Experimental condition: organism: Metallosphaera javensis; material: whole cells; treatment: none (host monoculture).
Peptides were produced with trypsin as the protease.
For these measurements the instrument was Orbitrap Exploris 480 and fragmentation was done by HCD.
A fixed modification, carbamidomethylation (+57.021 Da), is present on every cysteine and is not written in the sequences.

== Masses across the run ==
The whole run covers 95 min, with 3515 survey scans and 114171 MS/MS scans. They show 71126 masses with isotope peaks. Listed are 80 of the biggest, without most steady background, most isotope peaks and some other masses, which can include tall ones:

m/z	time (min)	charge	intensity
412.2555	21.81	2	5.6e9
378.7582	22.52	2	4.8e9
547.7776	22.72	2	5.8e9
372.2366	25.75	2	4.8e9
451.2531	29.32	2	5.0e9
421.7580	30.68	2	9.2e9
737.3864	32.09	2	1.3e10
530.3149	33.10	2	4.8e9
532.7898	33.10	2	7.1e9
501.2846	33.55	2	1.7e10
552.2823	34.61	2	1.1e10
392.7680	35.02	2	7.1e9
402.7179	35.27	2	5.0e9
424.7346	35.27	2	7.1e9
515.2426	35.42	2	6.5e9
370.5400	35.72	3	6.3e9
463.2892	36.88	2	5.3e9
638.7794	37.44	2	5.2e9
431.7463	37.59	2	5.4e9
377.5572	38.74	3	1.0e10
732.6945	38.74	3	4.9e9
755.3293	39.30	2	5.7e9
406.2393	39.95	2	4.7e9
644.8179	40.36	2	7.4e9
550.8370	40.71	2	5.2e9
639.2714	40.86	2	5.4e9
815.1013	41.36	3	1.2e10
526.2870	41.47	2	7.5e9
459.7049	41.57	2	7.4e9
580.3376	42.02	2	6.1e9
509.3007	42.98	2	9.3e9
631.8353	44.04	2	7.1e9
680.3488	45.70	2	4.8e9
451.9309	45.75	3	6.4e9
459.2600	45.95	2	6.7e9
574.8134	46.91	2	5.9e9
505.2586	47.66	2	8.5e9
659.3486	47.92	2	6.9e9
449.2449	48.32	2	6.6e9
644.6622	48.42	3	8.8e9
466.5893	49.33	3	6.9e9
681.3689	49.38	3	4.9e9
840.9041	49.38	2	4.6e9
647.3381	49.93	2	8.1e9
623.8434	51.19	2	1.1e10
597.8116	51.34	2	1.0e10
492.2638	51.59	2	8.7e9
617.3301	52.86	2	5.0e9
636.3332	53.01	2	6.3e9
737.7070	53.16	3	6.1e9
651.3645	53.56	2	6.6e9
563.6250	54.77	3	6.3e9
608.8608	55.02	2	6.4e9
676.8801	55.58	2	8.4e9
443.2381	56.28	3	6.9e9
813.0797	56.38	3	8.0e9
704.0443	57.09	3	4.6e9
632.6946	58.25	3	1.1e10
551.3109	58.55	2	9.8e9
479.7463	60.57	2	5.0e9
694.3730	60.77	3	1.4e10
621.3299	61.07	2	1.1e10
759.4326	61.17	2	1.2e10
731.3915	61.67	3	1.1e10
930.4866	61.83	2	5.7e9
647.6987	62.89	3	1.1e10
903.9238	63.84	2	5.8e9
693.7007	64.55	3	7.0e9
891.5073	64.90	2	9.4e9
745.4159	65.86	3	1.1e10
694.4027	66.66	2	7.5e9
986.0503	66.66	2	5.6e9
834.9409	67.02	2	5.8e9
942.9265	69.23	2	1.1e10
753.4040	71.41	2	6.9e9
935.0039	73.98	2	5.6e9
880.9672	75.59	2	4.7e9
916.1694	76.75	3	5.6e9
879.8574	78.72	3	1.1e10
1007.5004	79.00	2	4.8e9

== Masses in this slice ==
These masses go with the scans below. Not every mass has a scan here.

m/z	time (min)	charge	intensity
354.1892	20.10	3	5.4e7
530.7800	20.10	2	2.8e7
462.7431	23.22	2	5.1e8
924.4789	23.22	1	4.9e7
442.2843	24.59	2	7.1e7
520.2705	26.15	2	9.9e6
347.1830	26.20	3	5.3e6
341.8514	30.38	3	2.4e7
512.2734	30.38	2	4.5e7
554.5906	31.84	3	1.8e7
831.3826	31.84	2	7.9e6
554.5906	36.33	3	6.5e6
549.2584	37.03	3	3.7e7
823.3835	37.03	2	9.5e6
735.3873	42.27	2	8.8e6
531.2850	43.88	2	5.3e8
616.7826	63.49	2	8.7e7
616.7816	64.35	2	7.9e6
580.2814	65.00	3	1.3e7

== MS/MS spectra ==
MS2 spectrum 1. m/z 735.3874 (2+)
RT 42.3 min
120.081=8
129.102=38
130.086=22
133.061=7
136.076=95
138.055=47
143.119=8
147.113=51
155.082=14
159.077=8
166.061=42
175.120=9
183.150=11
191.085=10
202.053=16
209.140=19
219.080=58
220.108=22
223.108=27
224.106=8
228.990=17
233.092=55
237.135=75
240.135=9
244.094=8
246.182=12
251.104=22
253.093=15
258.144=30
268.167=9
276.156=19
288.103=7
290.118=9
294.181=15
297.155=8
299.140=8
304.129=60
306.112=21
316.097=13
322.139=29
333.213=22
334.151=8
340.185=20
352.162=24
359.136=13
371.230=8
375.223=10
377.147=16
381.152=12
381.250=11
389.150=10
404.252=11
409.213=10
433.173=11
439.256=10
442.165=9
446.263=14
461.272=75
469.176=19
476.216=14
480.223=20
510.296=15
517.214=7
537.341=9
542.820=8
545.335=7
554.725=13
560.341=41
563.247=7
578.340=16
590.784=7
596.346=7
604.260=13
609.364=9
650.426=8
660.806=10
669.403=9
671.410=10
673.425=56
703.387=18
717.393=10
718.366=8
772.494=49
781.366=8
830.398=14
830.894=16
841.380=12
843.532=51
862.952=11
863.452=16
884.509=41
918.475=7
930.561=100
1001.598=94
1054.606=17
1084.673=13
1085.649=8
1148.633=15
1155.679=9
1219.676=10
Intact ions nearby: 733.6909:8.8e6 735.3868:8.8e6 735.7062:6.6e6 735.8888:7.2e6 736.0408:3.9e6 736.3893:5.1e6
Best candidate: YSAM[Oxidation]ASAVLVGASVK
Estimated probability: 99%
Could also be: nothing close
Fragment ions:
  147.113 y1
  246.182 y2
  333.213 y3
  404.252 y4
  461.272 y5
  560.341 y6
  673.425 y7
  772.494 y8
  843.532 y9
  930.561 y10
  1001.598 y11
  1148.633 y12
  1219.676 y13
  251.104 b2
  322.139 b3
  469.176 b4
  129.102 y1-H2O
  130.086 y1-NH3
  1155.679 y13-CH4SO
  233.092 b2-H2O
  304.129 b3-H2O
  476.216 b5-CH4SO
  563.247 b6-CH4SO
  223.108 a2
  703.387 precursor-CH4SO++
  159.077 internal SA
  191.085 internal AM[Oxidation]-CO
  219.080 internal AM[Oxidation]
  240.135 internal SAV-H2O
  258.144 internal SAV
  288.103 internal SAM[Oxidation]-H2O
  290.118 internal AM[Oxidation]A
  306.112 internal SAM[Oxidation]
  371.230 internal SAVL
  377.147 internal SAM[Oxidation]A
  136.076 imm(Y)

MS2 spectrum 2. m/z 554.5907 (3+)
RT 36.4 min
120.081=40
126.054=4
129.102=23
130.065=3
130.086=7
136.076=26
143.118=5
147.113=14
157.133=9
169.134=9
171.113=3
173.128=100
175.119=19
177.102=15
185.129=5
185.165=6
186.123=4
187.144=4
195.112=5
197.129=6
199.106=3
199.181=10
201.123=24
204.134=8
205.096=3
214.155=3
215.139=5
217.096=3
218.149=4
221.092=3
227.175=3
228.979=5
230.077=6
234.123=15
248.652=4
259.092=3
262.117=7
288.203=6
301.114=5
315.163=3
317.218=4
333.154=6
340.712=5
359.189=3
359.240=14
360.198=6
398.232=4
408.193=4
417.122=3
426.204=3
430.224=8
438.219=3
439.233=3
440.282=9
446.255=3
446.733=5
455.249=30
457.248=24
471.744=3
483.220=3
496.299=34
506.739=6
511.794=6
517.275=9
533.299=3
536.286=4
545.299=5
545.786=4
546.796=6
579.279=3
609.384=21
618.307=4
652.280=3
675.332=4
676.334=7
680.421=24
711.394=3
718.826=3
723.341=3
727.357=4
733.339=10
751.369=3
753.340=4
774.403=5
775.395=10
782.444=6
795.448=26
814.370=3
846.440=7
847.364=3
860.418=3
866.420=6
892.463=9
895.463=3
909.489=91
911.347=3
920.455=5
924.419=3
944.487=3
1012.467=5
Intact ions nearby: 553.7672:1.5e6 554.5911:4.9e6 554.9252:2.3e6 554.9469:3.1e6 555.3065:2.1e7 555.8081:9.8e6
Best candidate: GFLM[Oxidation]HNNVDGEDIGK
Estimated probability: 90%
Could also be: nothing close
Fragment ions:
  147.113 y1
  204.134 y2
  317.218 y3
  618.307 y6
  733.339 y7
  205.096 b2
  129.102 y1-H2O
  130.086 y1-NH3
  186.123 y2-H2O
  408.193 y8-NH3++
  177.102 a2
  120.081 imm(F)
Likely interfering peptide: SINDALHALR [z=2] - y1 175.119, b2 201.123, y2 288.203, y3 359.240, y4 496.299, y5 609.384, y6 680.421, b7 751.369, y7 795.448, y8 909.489

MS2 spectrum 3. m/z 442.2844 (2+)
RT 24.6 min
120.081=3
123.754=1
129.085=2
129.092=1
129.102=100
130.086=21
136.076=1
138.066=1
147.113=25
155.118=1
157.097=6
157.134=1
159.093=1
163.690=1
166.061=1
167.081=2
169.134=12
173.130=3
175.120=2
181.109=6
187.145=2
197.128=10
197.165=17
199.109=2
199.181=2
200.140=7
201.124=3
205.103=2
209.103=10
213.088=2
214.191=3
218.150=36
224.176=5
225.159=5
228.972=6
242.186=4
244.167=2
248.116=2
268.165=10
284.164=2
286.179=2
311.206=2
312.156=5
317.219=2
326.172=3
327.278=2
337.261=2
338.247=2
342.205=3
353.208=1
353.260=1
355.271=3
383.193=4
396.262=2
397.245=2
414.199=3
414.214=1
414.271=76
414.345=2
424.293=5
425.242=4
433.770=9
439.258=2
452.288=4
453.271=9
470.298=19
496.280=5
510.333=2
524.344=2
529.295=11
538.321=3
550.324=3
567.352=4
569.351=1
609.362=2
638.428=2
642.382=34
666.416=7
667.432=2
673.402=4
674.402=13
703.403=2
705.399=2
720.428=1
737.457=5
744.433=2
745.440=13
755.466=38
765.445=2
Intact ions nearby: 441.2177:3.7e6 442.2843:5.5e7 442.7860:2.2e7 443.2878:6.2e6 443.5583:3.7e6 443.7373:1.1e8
Best candidate: KLLDPVAK
Estimated probability: 99%
Could also be: nothing close
Fragment ions:
  147.113 y1
  218.150 y2
  317.219 y3
  414.271 y4
  529.295 y5
  642.382 y6
  755.466 y7
  242.186 b2
  355.271 b3
  470.298 b4
  567.352 b5
  666.416 b6
  737.457 b7
  129.102 y1-H2O
  130.086 y1-NH3
  200.140 y2-H2O
  201.124 y2-NH3
  396.262 y4-H2O
  397.245 y4-NH3
  224.176 b2-H2O
  225.159 b2-NH3
  337.261 b3-H2O
  338.247 b3-NH3
  452.288 b4-H2O
  453.271 b4-NH3
  550.324 b5-NH3
  720.428 b7-NH3
  214.191 a2
  327.278 a3
  638.428 a6
  433.770 precursor-NH3++
  169.134 internal PV-CO
  197.128 internal PV
  213.088 internal DP
  268.165 internal PVA
  312.156 internal DPV
  326.172 internal LDP
  342.205 internal LLD
  383.193 internal DPVA
  425.242 internal LDPV
  439.258 internal LLDP

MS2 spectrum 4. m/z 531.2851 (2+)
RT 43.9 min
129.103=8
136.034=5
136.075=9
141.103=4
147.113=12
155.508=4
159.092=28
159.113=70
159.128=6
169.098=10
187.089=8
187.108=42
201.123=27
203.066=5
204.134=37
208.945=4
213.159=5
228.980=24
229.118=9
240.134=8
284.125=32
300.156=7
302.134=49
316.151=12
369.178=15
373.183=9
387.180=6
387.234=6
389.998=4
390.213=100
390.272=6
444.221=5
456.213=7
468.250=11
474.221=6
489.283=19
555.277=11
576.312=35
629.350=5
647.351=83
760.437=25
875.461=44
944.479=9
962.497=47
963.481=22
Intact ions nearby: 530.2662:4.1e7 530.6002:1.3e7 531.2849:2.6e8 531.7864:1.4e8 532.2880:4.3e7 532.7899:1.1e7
Best candidate: VSDIASVWGK
Estimated probability: 99%
Could also be: nothing close
Fragment ions:
  147.113 y1
  204.134 y2
  390.213 y3
  489.283 y4
  576.312 y5
  647.351 y6
  760.437 y7
  875.461 y8
  962.497 y9
  187.108 b2
  302.134 b3
  129.103 y1-H2O
  373.183 y3-NH3
  944.479 y9-H2O
  169.098 b2-H2O
  284.125 b3-H2O
  468.250 b5-H2O
  555.277 b6-H2O
  159.113 a2
  201.123 internal DI-CO
  203.066 internal SD
  229.118 internal DI
  300.156 internal DIA
  316.151 internal SDI
  444.221 internal ASVW
  159.092 imm(W)

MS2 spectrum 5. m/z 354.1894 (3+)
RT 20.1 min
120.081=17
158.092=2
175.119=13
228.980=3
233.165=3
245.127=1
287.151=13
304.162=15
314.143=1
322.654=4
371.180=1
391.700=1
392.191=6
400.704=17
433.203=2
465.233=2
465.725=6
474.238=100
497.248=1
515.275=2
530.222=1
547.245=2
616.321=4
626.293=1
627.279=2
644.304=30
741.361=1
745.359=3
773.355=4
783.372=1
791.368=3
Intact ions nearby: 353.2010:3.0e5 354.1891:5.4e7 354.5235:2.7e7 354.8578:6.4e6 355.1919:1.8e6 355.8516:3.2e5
Best candidate: LFRPNEER
Estimated probability: 99%
Could also be: nothing close
Fragment ions:
  175.119 y1
  304.162 y2
  433.203 y3
  547.245 y4
  644.304 y5
  322.654 y5++
  400.704 y6++
  474.238 y7++
  158.092 y1-NH3
  530.222 y4-NH3
  626.293 y5-H2O
  627.279 y5-NH3
  314.143 y5-NH3++
  783.372 y6-NH3
  391.700 y6-H2O++
  392.191 y6-NH3++
  465.233 y7-H2O++
  465.725 y7-NH3++
  233.165 a2
  497.248 internal RPNE
  515.275 internal FRPN
  120.081 imm(F)

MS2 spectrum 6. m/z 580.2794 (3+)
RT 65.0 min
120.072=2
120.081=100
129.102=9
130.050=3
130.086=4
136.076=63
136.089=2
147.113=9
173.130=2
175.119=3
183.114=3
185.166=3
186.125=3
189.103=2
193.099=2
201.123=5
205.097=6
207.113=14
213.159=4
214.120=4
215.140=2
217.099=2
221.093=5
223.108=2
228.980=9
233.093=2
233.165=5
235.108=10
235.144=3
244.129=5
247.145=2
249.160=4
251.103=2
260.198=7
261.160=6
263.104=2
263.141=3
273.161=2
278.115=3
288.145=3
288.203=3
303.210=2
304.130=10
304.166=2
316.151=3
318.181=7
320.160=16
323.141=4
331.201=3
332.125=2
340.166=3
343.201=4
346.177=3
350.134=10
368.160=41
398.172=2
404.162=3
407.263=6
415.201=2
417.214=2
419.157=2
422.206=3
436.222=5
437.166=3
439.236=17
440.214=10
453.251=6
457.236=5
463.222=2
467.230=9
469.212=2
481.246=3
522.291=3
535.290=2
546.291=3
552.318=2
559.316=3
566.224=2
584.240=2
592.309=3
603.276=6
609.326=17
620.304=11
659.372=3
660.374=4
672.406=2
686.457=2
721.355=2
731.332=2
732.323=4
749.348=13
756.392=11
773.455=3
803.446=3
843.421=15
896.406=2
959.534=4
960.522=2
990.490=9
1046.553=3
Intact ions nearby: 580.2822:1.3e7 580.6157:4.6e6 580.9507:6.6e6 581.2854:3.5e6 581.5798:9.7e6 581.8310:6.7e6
Best candidate: KDVNYEFSFSDFLK
Estimated probability: 99%
Could also be: nothing close
Fragment ions:
  147.113 y1
  260.198 y2
  407.263 y3
  522.291 y4
  609.326 y5
  756.392 y6
  843.421 y7
  990.490 y8
  244.129 b2
  343.201 b3
  457.236 b4
  620.304 b5
  749.348 b6
  896.406 b7
  129.102 y1-H2O
  130.086 y1-NH3
  439.236 b4-H2O
  440.214 b4-NH3
  603.276 b5-NH3
  731.332 b6-H2O
  732.323 b6-NH3
  592.309 a5
  721.355 a6
  186.125 internal VN-CO
  207.113 internal FS-CO
  214.120 internal VN
  217.099 internal FS-H2O
  233.165 internal FL-CO
  235.108 internal FS
  261.160 internal FL
  263.104 internal DF
  278.115 internal NY
  332.125 internal FSD-H2O
  350.134 internal FSD
  437.166 internal SFSD
  463.222 internal SDFL
  469.212 internal FSFS
  120.081 imm(F)
  136.076 imm(Y)

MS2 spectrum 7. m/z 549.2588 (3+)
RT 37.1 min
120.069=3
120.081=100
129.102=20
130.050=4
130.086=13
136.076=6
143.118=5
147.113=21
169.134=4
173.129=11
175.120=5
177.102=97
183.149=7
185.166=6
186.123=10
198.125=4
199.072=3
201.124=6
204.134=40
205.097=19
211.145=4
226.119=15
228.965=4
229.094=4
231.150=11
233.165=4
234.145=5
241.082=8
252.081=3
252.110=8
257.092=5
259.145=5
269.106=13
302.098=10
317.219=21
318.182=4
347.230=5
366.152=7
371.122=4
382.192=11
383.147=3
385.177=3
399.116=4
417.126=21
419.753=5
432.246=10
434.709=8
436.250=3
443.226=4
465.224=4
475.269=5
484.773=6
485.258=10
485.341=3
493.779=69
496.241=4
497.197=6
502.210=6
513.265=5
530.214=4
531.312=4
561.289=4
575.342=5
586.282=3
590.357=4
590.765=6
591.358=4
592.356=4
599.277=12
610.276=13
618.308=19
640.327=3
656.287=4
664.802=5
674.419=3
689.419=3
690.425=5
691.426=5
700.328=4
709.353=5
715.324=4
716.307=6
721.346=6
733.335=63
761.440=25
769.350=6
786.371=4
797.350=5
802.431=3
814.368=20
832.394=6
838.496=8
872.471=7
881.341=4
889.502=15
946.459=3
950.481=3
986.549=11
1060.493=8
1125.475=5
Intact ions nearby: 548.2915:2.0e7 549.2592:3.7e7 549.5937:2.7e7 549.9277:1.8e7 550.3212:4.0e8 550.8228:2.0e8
Relative to scan 2, the neutral mass is about 16.00 Da lighter. Shared peaks include that scan's b2, y1, y2, y3, y6 and y7.
Best candidate: GFLMHNNVDGEDIGK
Estimated probability: 99%
Could also be: nothing close
Fragment ions:
  147.113 y1
  204.134 y2
  317.219 y3
  432.246 y4
  561.289 y5
  618.308 y6
  733.335 y7
  832.394 y8
  946.459 y9
  1060.493 y10
  599.277 y11++
  664.802 y12++
  721.346 y13++
  205.097 b2
  318.182 b3
  586.282 b5
  700.328 b6
  814.368 b7
  129.102 y1-H2O
  130.086 y1-NH3
  186.123 y2-H2O
  715.324 y7-H2O
  716.307 y7-NH3
  590.765 y11-NH3++
  786.371 y14-NH3++
  797.350 b7-NH3
  177.102 a2
  229.094 internal NN
  252.110 internal HN
  269.106 internal MH
  302.098 internal DGE
  366.152 internal HNN
  382.192 internal LMH
  383.147 internal MHN
  417.126 internal DGED
  465.224 internal HNNV
  497.197 internal MHNN
  120.081 imm(F)

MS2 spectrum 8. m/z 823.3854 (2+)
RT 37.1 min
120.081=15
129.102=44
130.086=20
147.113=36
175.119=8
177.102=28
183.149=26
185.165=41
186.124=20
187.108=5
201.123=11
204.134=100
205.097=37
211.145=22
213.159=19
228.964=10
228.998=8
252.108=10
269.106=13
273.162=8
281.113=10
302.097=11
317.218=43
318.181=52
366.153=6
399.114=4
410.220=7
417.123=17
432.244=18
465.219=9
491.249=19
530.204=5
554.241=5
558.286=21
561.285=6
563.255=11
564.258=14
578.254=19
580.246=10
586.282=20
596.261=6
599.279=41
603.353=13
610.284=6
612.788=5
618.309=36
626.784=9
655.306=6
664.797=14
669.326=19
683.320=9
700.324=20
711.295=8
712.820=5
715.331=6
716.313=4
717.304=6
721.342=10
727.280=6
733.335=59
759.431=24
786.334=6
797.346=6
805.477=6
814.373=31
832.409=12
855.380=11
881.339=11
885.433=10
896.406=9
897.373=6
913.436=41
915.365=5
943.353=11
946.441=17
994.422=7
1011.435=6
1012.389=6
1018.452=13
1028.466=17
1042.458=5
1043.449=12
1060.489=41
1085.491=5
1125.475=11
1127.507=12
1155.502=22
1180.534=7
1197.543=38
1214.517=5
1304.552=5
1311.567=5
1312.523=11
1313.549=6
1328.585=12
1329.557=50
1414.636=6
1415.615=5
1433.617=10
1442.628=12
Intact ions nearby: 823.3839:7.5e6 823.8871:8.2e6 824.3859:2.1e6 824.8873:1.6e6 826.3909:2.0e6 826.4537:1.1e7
Same neutral mass as scan 7, at another charge and at about the same time. Shared peaks include that scan's y6, y7, y8, y9, y10, y11++, y12++ and y13++.
Best candidate: GFLMHNNVDGEDIGK
Estimated probability: 99%
Could also be: nothing close
Fragment ions:
  147.113 y1
  204.134 y2
  317.218 y3
  432.244 y4
  561.285 y5
  618.309 y6
  733.335 y7
  832.409 y8
  946.441 y9
  1060.489 y10
  1197.543 y11
  599.279 y11++
  1328.585 y12
  664.797 y12++
  721.342 y13++
  205.097 b2
  318.181 b3
  586.282 b5
  700.324 b6
  814.373 b7
  913.436 b8
  1028.466 b9
  1085.491 b10
  1214.517 b11
  1329.557 b12
  1442.628 b13
  129.102 y1-H2O
  130.086 y1-NH3
  186.124 y2-H2O
  187.108 y2-NH3
  715.331 y7-H2O
  716.313 y7-NH3
  465.219 y9-NH3++
  1043.449 y10-NH3
  1180.534 y11-NH3
  797.346 b7-NH3
  896.406 b8-NH3
  1011.435 b9-NH3
  1312.523 b12-NH3
  712.820 b13-H2O++
  177.102 a2
  558.286 a5
  885.433 a8
  1414.636 a13
  252.108 internal HN
  269.106 internal MH
  302.097 internal DGE
  366.153 internal HNN
  417.123 internal DGED
  120.081 imm(F)

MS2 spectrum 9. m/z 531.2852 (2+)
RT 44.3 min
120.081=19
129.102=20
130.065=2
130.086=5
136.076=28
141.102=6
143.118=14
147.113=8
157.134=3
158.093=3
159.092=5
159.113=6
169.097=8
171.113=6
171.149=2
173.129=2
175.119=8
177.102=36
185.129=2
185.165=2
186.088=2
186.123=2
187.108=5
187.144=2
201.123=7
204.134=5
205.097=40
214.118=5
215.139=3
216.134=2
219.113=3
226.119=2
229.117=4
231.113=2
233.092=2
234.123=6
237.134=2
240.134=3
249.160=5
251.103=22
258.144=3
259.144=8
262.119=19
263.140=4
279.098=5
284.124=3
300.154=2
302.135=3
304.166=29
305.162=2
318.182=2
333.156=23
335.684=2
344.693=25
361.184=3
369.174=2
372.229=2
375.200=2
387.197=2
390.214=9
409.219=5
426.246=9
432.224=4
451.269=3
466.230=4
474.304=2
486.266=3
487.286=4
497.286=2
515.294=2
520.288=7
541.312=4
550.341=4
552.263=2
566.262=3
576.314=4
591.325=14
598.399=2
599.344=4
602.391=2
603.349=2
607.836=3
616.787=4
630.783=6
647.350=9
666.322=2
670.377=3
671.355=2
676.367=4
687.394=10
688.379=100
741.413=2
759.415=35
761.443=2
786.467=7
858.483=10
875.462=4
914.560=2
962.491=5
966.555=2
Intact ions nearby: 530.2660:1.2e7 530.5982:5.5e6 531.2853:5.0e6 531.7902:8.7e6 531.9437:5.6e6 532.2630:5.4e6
Same precursor as scan 4 and at about the same time. Recurring here: scan 4's b3, y1, y2, y3, y5, y6, y8 and y9.
Best candidate: VSDIASVWGK
Estimated probability: 90%
Could also be: nothing close
Fragment ions:
  147.113 y1
  204.134 y2
  390.214 y3
  576.314 y5
  647.350 y6
  875.462 y8
  962.491 y9
  187.108 b2
  302.135 b3
  129.102 y1-H2O
  130.086 y1-NH3
  186.123 y2-H2O
  169.097 b2-H2O
  284.124 b3-H2O
  159.113 a2
  159.092 imm(W)

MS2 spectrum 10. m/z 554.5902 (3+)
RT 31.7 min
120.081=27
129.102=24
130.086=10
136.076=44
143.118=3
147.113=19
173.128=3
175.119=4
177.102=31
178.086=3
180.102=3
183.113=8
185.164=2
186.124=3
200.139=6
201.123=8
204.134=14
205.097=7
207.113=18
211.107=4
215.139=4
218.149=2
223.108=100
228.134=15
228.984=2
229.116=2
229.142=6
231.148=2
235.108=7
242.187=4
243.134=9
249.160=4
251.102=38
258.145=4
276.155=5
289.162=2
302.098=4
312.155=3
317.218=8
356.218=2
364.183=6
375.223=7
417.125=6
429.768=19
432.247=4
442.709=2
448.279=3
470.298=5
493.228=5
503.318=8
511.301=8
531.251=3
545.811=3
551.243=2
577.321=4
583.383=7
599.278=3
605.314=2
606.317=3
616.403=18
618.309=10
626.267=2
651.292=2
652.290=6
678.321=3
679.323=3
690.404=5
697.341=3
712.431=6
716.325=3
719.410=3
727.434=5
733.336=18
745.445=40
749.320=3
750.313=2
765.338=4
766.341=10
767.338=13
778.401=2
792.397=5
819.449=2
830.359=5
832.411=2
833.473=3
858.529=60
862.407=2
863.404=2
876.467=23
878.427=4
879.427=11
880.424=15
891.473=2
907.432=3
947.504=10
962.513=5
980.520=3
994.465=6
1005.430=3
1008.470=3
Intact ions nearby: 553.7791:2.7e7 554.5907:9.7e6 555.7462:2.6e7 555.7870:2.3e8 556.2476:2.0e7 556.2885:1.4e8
Same precursor as scan 2, but 5 min earlier. Recurring here: scan 2's b2, y1, y2, y3, y6 and y7.
Best candidate: GFLM[Oxidation]HNNVDGEDIGK
Estimated probability: 99%
Could also be: nothing close
Fragment ions:
  147.113 y1
  204.134 y2
  317.218 y3
  432.247 y4
  618.309 y6
  733.336 y7
  832.411 y8
  599.278 y11++
  205.097 b2
  716.325 b6
  830.359 b7
  551.243 b10++
  129.102 y1-H2O
  130.086 y1-NH3
  186.124 y2-H2O
  749.320 b14-H2O++
  177.102 a2
  120.081 imm(F)
Likely interfering peptide: SYLELKVEK [z=2] - b2 251.102, y2 276.155, y3 375.223, b4 493.228, y4 503.318, b5 606.317, y5 616.403, y6 745.445, b7 833.473, y7 858.529, b8 962.513

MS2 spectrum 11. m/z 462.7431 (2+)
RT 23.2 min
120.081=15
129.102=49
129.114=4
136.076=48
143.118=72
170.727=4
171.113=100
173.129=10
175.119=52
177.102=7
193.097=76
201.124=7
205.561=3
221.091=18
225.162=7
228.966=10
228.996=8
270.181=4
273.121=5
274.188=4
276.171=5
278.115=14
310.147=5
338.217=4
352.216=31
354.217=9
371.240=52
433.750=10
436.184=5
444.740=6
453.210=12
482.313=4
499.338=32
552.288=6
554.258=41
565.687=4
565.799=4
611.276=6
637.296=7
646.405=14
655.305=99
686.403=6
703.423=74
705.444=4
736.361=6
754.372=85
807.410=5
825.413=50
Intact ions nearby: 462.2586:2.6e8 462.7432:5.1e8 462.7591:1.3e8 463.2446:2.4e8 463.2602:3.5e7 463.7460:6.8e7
Best candidate: VAVTTYDR
Estimated probability: 99%
Could also be: nothing close
Fragment ions:
  175.119 y1
  453.210 y3
  554.258 y4
  655.305 y5
  754.372 y6
  825.413 y7
  171.113 b2
  270.181 b3
  273.121 y2-NH3
  436.184 y3-NH3
  637.296 y5-H2O
  736.361 y6-H2O
  143.118 a2
  173.129 internal VT-CO
  201.124 internal VT
  129.114 imm(R)
  136.076 imm(Y)

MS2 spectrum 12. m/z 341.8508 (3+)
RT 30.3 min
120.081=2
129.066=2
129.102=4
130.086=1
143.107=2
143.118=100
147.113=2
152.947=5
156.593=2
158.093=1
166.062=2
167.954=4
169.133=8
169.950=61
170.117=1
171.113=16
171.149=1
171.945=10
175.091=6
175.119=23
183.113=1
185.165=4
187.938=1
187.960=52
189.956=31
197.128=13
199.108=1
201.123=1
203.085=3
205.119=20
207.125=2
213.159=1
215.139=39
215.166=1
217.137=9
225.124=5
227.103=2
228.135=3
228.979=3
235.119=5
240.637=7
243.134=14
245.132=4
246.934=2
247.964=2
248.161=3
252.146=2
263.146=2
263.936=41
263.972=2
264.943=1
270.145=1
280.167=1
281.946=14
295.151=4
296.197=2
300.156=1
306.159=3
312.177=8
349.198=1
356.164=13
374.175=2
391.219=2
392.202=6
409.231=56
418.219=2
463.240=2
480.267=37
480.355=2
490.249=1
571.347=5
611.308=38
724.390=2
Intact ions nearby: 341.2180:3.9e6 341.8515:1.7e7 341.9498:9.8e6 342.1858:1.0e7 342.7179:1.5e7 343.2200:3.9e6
Best candidate: GLELMAPHR
Estimated probability: 99%
Could also be: nothing close
Fragment ions:
  175.119 y1
  312.177 y2
  156.593 y2++
  409.231 y3
  205.119 y3++
  480.267 y4
  240.637 y4++
  611.308 y5
  306.159 y5++
  724.390 y6
  171.113 b2
  300.156 b3
  158.093 y1-NH3
  295.151 y2-NH3
  391.219 y3-H2O
  392.202 y3-NH3
  463.240 y4-NH3
  418.219 y7-H2O++
  143.118 a2
  175.091 internal MA-CO
  203.085 internal MA
  207.125 internal PH-CO
  215.139 internal LE-CO
  217.137 internal LM-CO
  225.124 internal LE-H2O
  235.119 internal PH
  243.134 internal LE
  245.132 internal LM
  356.164 internal ELM-H2O
  374.175 internal ELM

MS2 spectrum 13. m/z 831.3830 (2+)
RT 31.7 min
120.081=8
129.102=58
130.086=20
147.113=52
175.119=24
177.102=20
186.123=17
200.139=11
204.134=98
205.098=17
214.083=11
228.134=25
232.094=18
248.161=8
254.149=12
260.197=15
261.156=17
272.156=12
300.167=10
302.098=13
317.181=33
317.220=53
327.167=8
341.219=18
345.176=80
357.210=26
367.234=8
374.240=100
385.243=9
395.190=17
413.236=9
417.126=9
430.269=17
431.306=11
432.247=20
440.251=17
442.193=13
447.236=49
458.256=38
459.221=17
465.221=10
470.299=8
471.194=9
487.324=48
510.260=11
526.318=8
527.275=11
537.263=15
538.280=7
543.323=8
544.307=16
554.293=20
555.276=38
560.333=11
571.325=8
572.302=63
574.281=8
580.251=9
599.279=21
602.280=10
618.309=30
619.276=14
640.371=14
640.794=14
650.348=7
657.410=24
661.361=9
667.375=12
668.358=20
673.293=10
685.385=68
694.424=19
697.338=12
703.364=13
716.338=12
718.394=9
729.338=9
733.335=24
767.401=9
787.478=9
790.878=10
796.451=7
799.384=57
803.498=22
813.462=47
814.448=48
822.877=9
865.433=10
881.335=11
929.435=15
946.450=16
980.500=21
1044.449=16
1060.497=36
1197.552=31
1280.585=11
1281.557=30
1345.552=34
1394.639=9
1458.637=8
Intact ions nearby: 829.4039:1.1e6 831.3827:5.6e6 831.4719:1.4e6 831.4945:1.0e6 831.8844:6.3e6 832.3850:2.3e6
Same neutral mass as scan 2, at another charge, but 5 min earlier. Shared peaks include that scan's b2, y1, y2, y3, y6 and y7.
Best candidate: GFLM[Oxidation]HNNVDGEDIGK
Estimated probability: 99%
Could also be: nothing close
Fragment ions:
  147.113 y1
  204.134 y2
  317.220 y3
  432.247 y4
  618.309 y6
  733.335 y7
  946.450 y9
  1060.497 y10
  1197.552 y11
  599.279 y11++
  729.338 y13++
  205.098 b2
  465.221 b4
  602.280 b5
  929.435 b8
  1044.449 b9
  1345.552 b12
  1458.637 b13
  129.102 y1-H2O
  130.086 y1-NH3
  186.123 y2-H2O
  1280.585 y12-CH4SO
  697.338 y13-CH4SO++
  300.167 b3-H2O
  538.280 b5-CH4SO
  865.433 b8-CH4SO
  1281.557 b12-CH4SO
  1394.639 b13-CH4SO
  177.102 a2
  574.281 a5
  799.384 precursor-CH4SO++
  822.877 precursor-NH3++
  302.098 internal DGE
  417.126 internal DGED
  120.081 imm(F)

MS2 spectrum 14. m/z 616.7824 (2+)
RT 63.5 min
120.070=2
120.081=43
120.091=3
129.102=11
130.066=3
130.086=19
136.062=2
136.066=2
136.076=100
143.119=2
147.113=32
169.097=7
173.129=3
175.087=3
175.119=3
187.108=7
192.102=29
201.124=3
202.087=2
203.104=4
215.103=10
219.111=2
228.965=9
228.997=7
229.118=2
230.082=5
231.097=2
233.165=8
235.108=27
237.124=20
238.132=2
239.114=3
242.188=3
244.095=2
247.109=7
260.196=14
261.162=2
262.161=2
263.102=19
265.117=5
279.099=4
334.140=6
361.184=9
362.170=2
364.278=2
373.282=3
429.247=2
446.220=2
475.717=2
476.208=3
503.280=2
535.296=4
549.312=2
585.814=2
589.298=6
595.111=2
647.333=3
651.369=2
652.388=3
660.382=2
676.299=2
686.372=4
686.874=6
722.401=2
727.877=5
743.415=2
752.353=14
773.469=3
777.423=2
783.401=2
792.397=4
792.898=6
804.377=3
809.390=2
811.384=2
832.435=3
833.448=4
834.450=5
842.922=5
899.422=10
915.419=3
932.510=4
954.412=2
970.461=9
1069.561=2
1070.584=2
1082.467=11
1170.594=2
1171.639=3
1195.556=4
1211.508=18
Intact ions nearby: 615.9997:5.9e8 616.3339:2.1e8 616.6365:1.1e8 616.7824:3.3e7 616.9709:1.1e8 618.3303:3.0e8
Best candidate: DFAFYLDGER
Estimated probability: 99%
Could also be: nothing close
Fragment ions:
  175.119 y1
  361.184 y3
  476.208 y4
  589.298 y5
  752.353 y6
  899.422 y7
  970.461 y8
  263.102 b2
  334.140 b3
  235.108 a2
  120.081 imm(F)
  136.076 imm(Y)

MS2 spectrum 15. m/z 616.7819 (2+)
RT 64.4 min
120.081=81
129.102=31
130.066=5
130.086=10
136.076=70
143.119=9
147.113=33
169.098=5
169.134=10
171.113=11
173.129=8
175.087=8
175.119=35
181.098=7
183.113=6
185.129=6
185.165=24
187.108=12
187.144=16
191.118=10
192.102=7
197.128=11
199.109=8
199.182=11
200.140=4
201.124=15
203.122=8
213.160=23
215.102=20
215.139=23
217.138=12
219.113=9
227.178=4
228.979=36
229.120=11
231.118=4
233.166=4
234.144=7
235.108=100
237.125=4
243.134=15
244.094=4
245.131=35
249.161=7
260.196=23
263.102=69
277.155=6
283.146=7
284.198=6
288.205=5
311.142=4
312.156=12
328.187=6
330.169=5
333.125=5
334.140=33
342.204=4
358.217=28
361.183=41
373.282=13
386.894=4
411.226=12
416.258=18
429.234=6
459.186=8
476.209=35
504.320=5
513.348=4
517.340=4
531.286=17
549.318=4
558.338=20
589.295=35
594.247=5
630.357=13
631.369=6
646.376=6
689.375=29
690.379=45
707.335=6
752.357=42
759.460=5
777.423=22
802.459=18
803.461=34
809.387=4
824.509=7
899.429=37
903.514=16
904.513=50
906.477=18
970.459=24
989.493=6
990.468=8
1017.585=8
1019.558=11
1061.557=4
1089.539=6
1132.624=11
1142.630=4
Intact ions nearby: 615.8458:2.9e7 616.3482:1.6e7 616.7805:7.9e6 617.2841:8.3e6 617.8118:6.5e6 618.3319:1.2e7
The same precursor as scan 14. The peaks in common include scan 14's b3, y1, y3, y4, y5, y6, y7 and y8.
Best candidate: DFAFYLDGER
Estimated probability: 99%
Could also be: nothing close
Fragment ions:
  175.119 y1
  361.183 y3
  476.209 y4
  589.295 y5
  752.357 y6
  899.429 y7
  970.459 y8
  263.102 b2
  334.140 b3
  459.186 y4-NH3
  235.108 a2
  120.081 imm(F)
  136.076 imm(Y)

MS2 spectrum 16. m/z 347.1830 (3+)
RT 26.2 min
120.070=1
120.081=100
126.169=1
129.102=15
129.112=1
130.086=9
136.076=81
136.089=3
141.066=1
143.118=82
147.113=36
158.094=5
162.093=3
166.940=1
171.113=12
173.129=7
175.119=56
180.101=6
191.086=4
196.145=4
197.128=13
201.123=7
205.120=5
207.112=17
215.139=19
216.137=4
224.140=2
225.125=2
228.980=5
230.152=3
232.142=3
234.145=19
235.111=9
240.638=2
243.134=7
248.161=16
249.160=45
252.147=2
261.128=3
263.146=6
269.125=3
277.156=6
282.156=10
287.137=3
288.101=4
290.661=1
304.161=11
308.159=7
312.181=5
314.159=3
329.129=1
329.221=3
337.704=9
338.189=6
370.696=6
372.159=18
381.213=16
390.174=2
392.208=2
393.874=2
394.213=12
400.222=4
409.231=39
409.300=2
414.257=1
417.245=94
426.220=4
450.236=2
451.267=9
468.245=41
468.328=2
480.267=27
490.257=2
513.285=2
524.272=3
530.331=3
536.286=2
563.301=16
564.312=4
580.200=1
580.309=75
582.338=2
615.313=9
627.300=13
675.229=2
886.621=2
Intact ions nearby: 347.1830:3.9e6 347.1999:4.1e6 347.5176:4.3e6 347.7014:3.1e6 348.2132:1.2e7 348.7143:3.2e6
Relative to scan 12, this peptide measures about 16.00 Da heavier. The peaks in common include scan 12's b2, y1, y2, y3, y3++, y4 and y4++. Moved by the same mass, divided by the ion's charge: scan 12's y5 to 627.300, y5++ to 314.159.
Best candidate: GLELM[Oxidation]APHR
Estimated probability: 99%
Could also be: nothing close
Fragment ions:
  175.119 y1
  312.181 y2
  409.231 y3
  205.120 y3++
  480.267 y4
  240.638 y4++
  627.300 y5
  314.159 y5++
  370.696 y6++
  171.113 b2
  158.094 y1-NH3
  392.208 y3-NH3
  563.301 y5-CH4SO
  282.156 y5-CH4SO++
  426.220 y7-H2O++
  143.118 a2
  129.112 imm(R)

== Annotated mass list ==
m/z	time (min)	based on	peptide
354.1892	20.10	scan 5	LFRPNEER
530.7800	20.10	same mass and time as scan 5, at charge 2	LFRPNEER
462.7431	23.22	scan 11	VAVTTYDR
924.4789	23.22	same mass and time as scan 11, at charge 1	VAVTTYDR
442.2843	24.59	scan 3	KLLDPVAK
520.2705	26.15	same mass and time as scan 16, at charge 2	GLELM[Oxidation]APHR
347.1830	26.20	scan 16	GLELM[Oxidation]APHR
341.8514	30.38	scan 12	GLELMAPHR
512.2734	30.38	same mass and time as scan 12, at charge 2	GLELMAPHR
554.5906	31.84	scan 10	GFLM[Oxidation]HNNVDGEDIGK
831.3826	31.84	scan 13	GFLM[Oxidation]HNNVDGEDIGK
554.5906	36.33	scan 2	GFLM[Oxidation]HNNVDGEDIGK
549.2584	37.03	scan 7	GFLMHNNVDGEDIGK
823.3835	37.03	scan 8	GFLMHNNVDGEDIGK
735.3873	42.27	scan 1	YSAM[Oxidation]ASAVLVGASVK
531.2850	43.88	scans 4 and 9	VSDIASVWGK
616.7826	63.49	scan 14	DFAFYLDGER
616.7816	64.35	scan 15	DFAFYLDGER
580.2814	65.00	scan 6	KDVNYEFSFSDFLK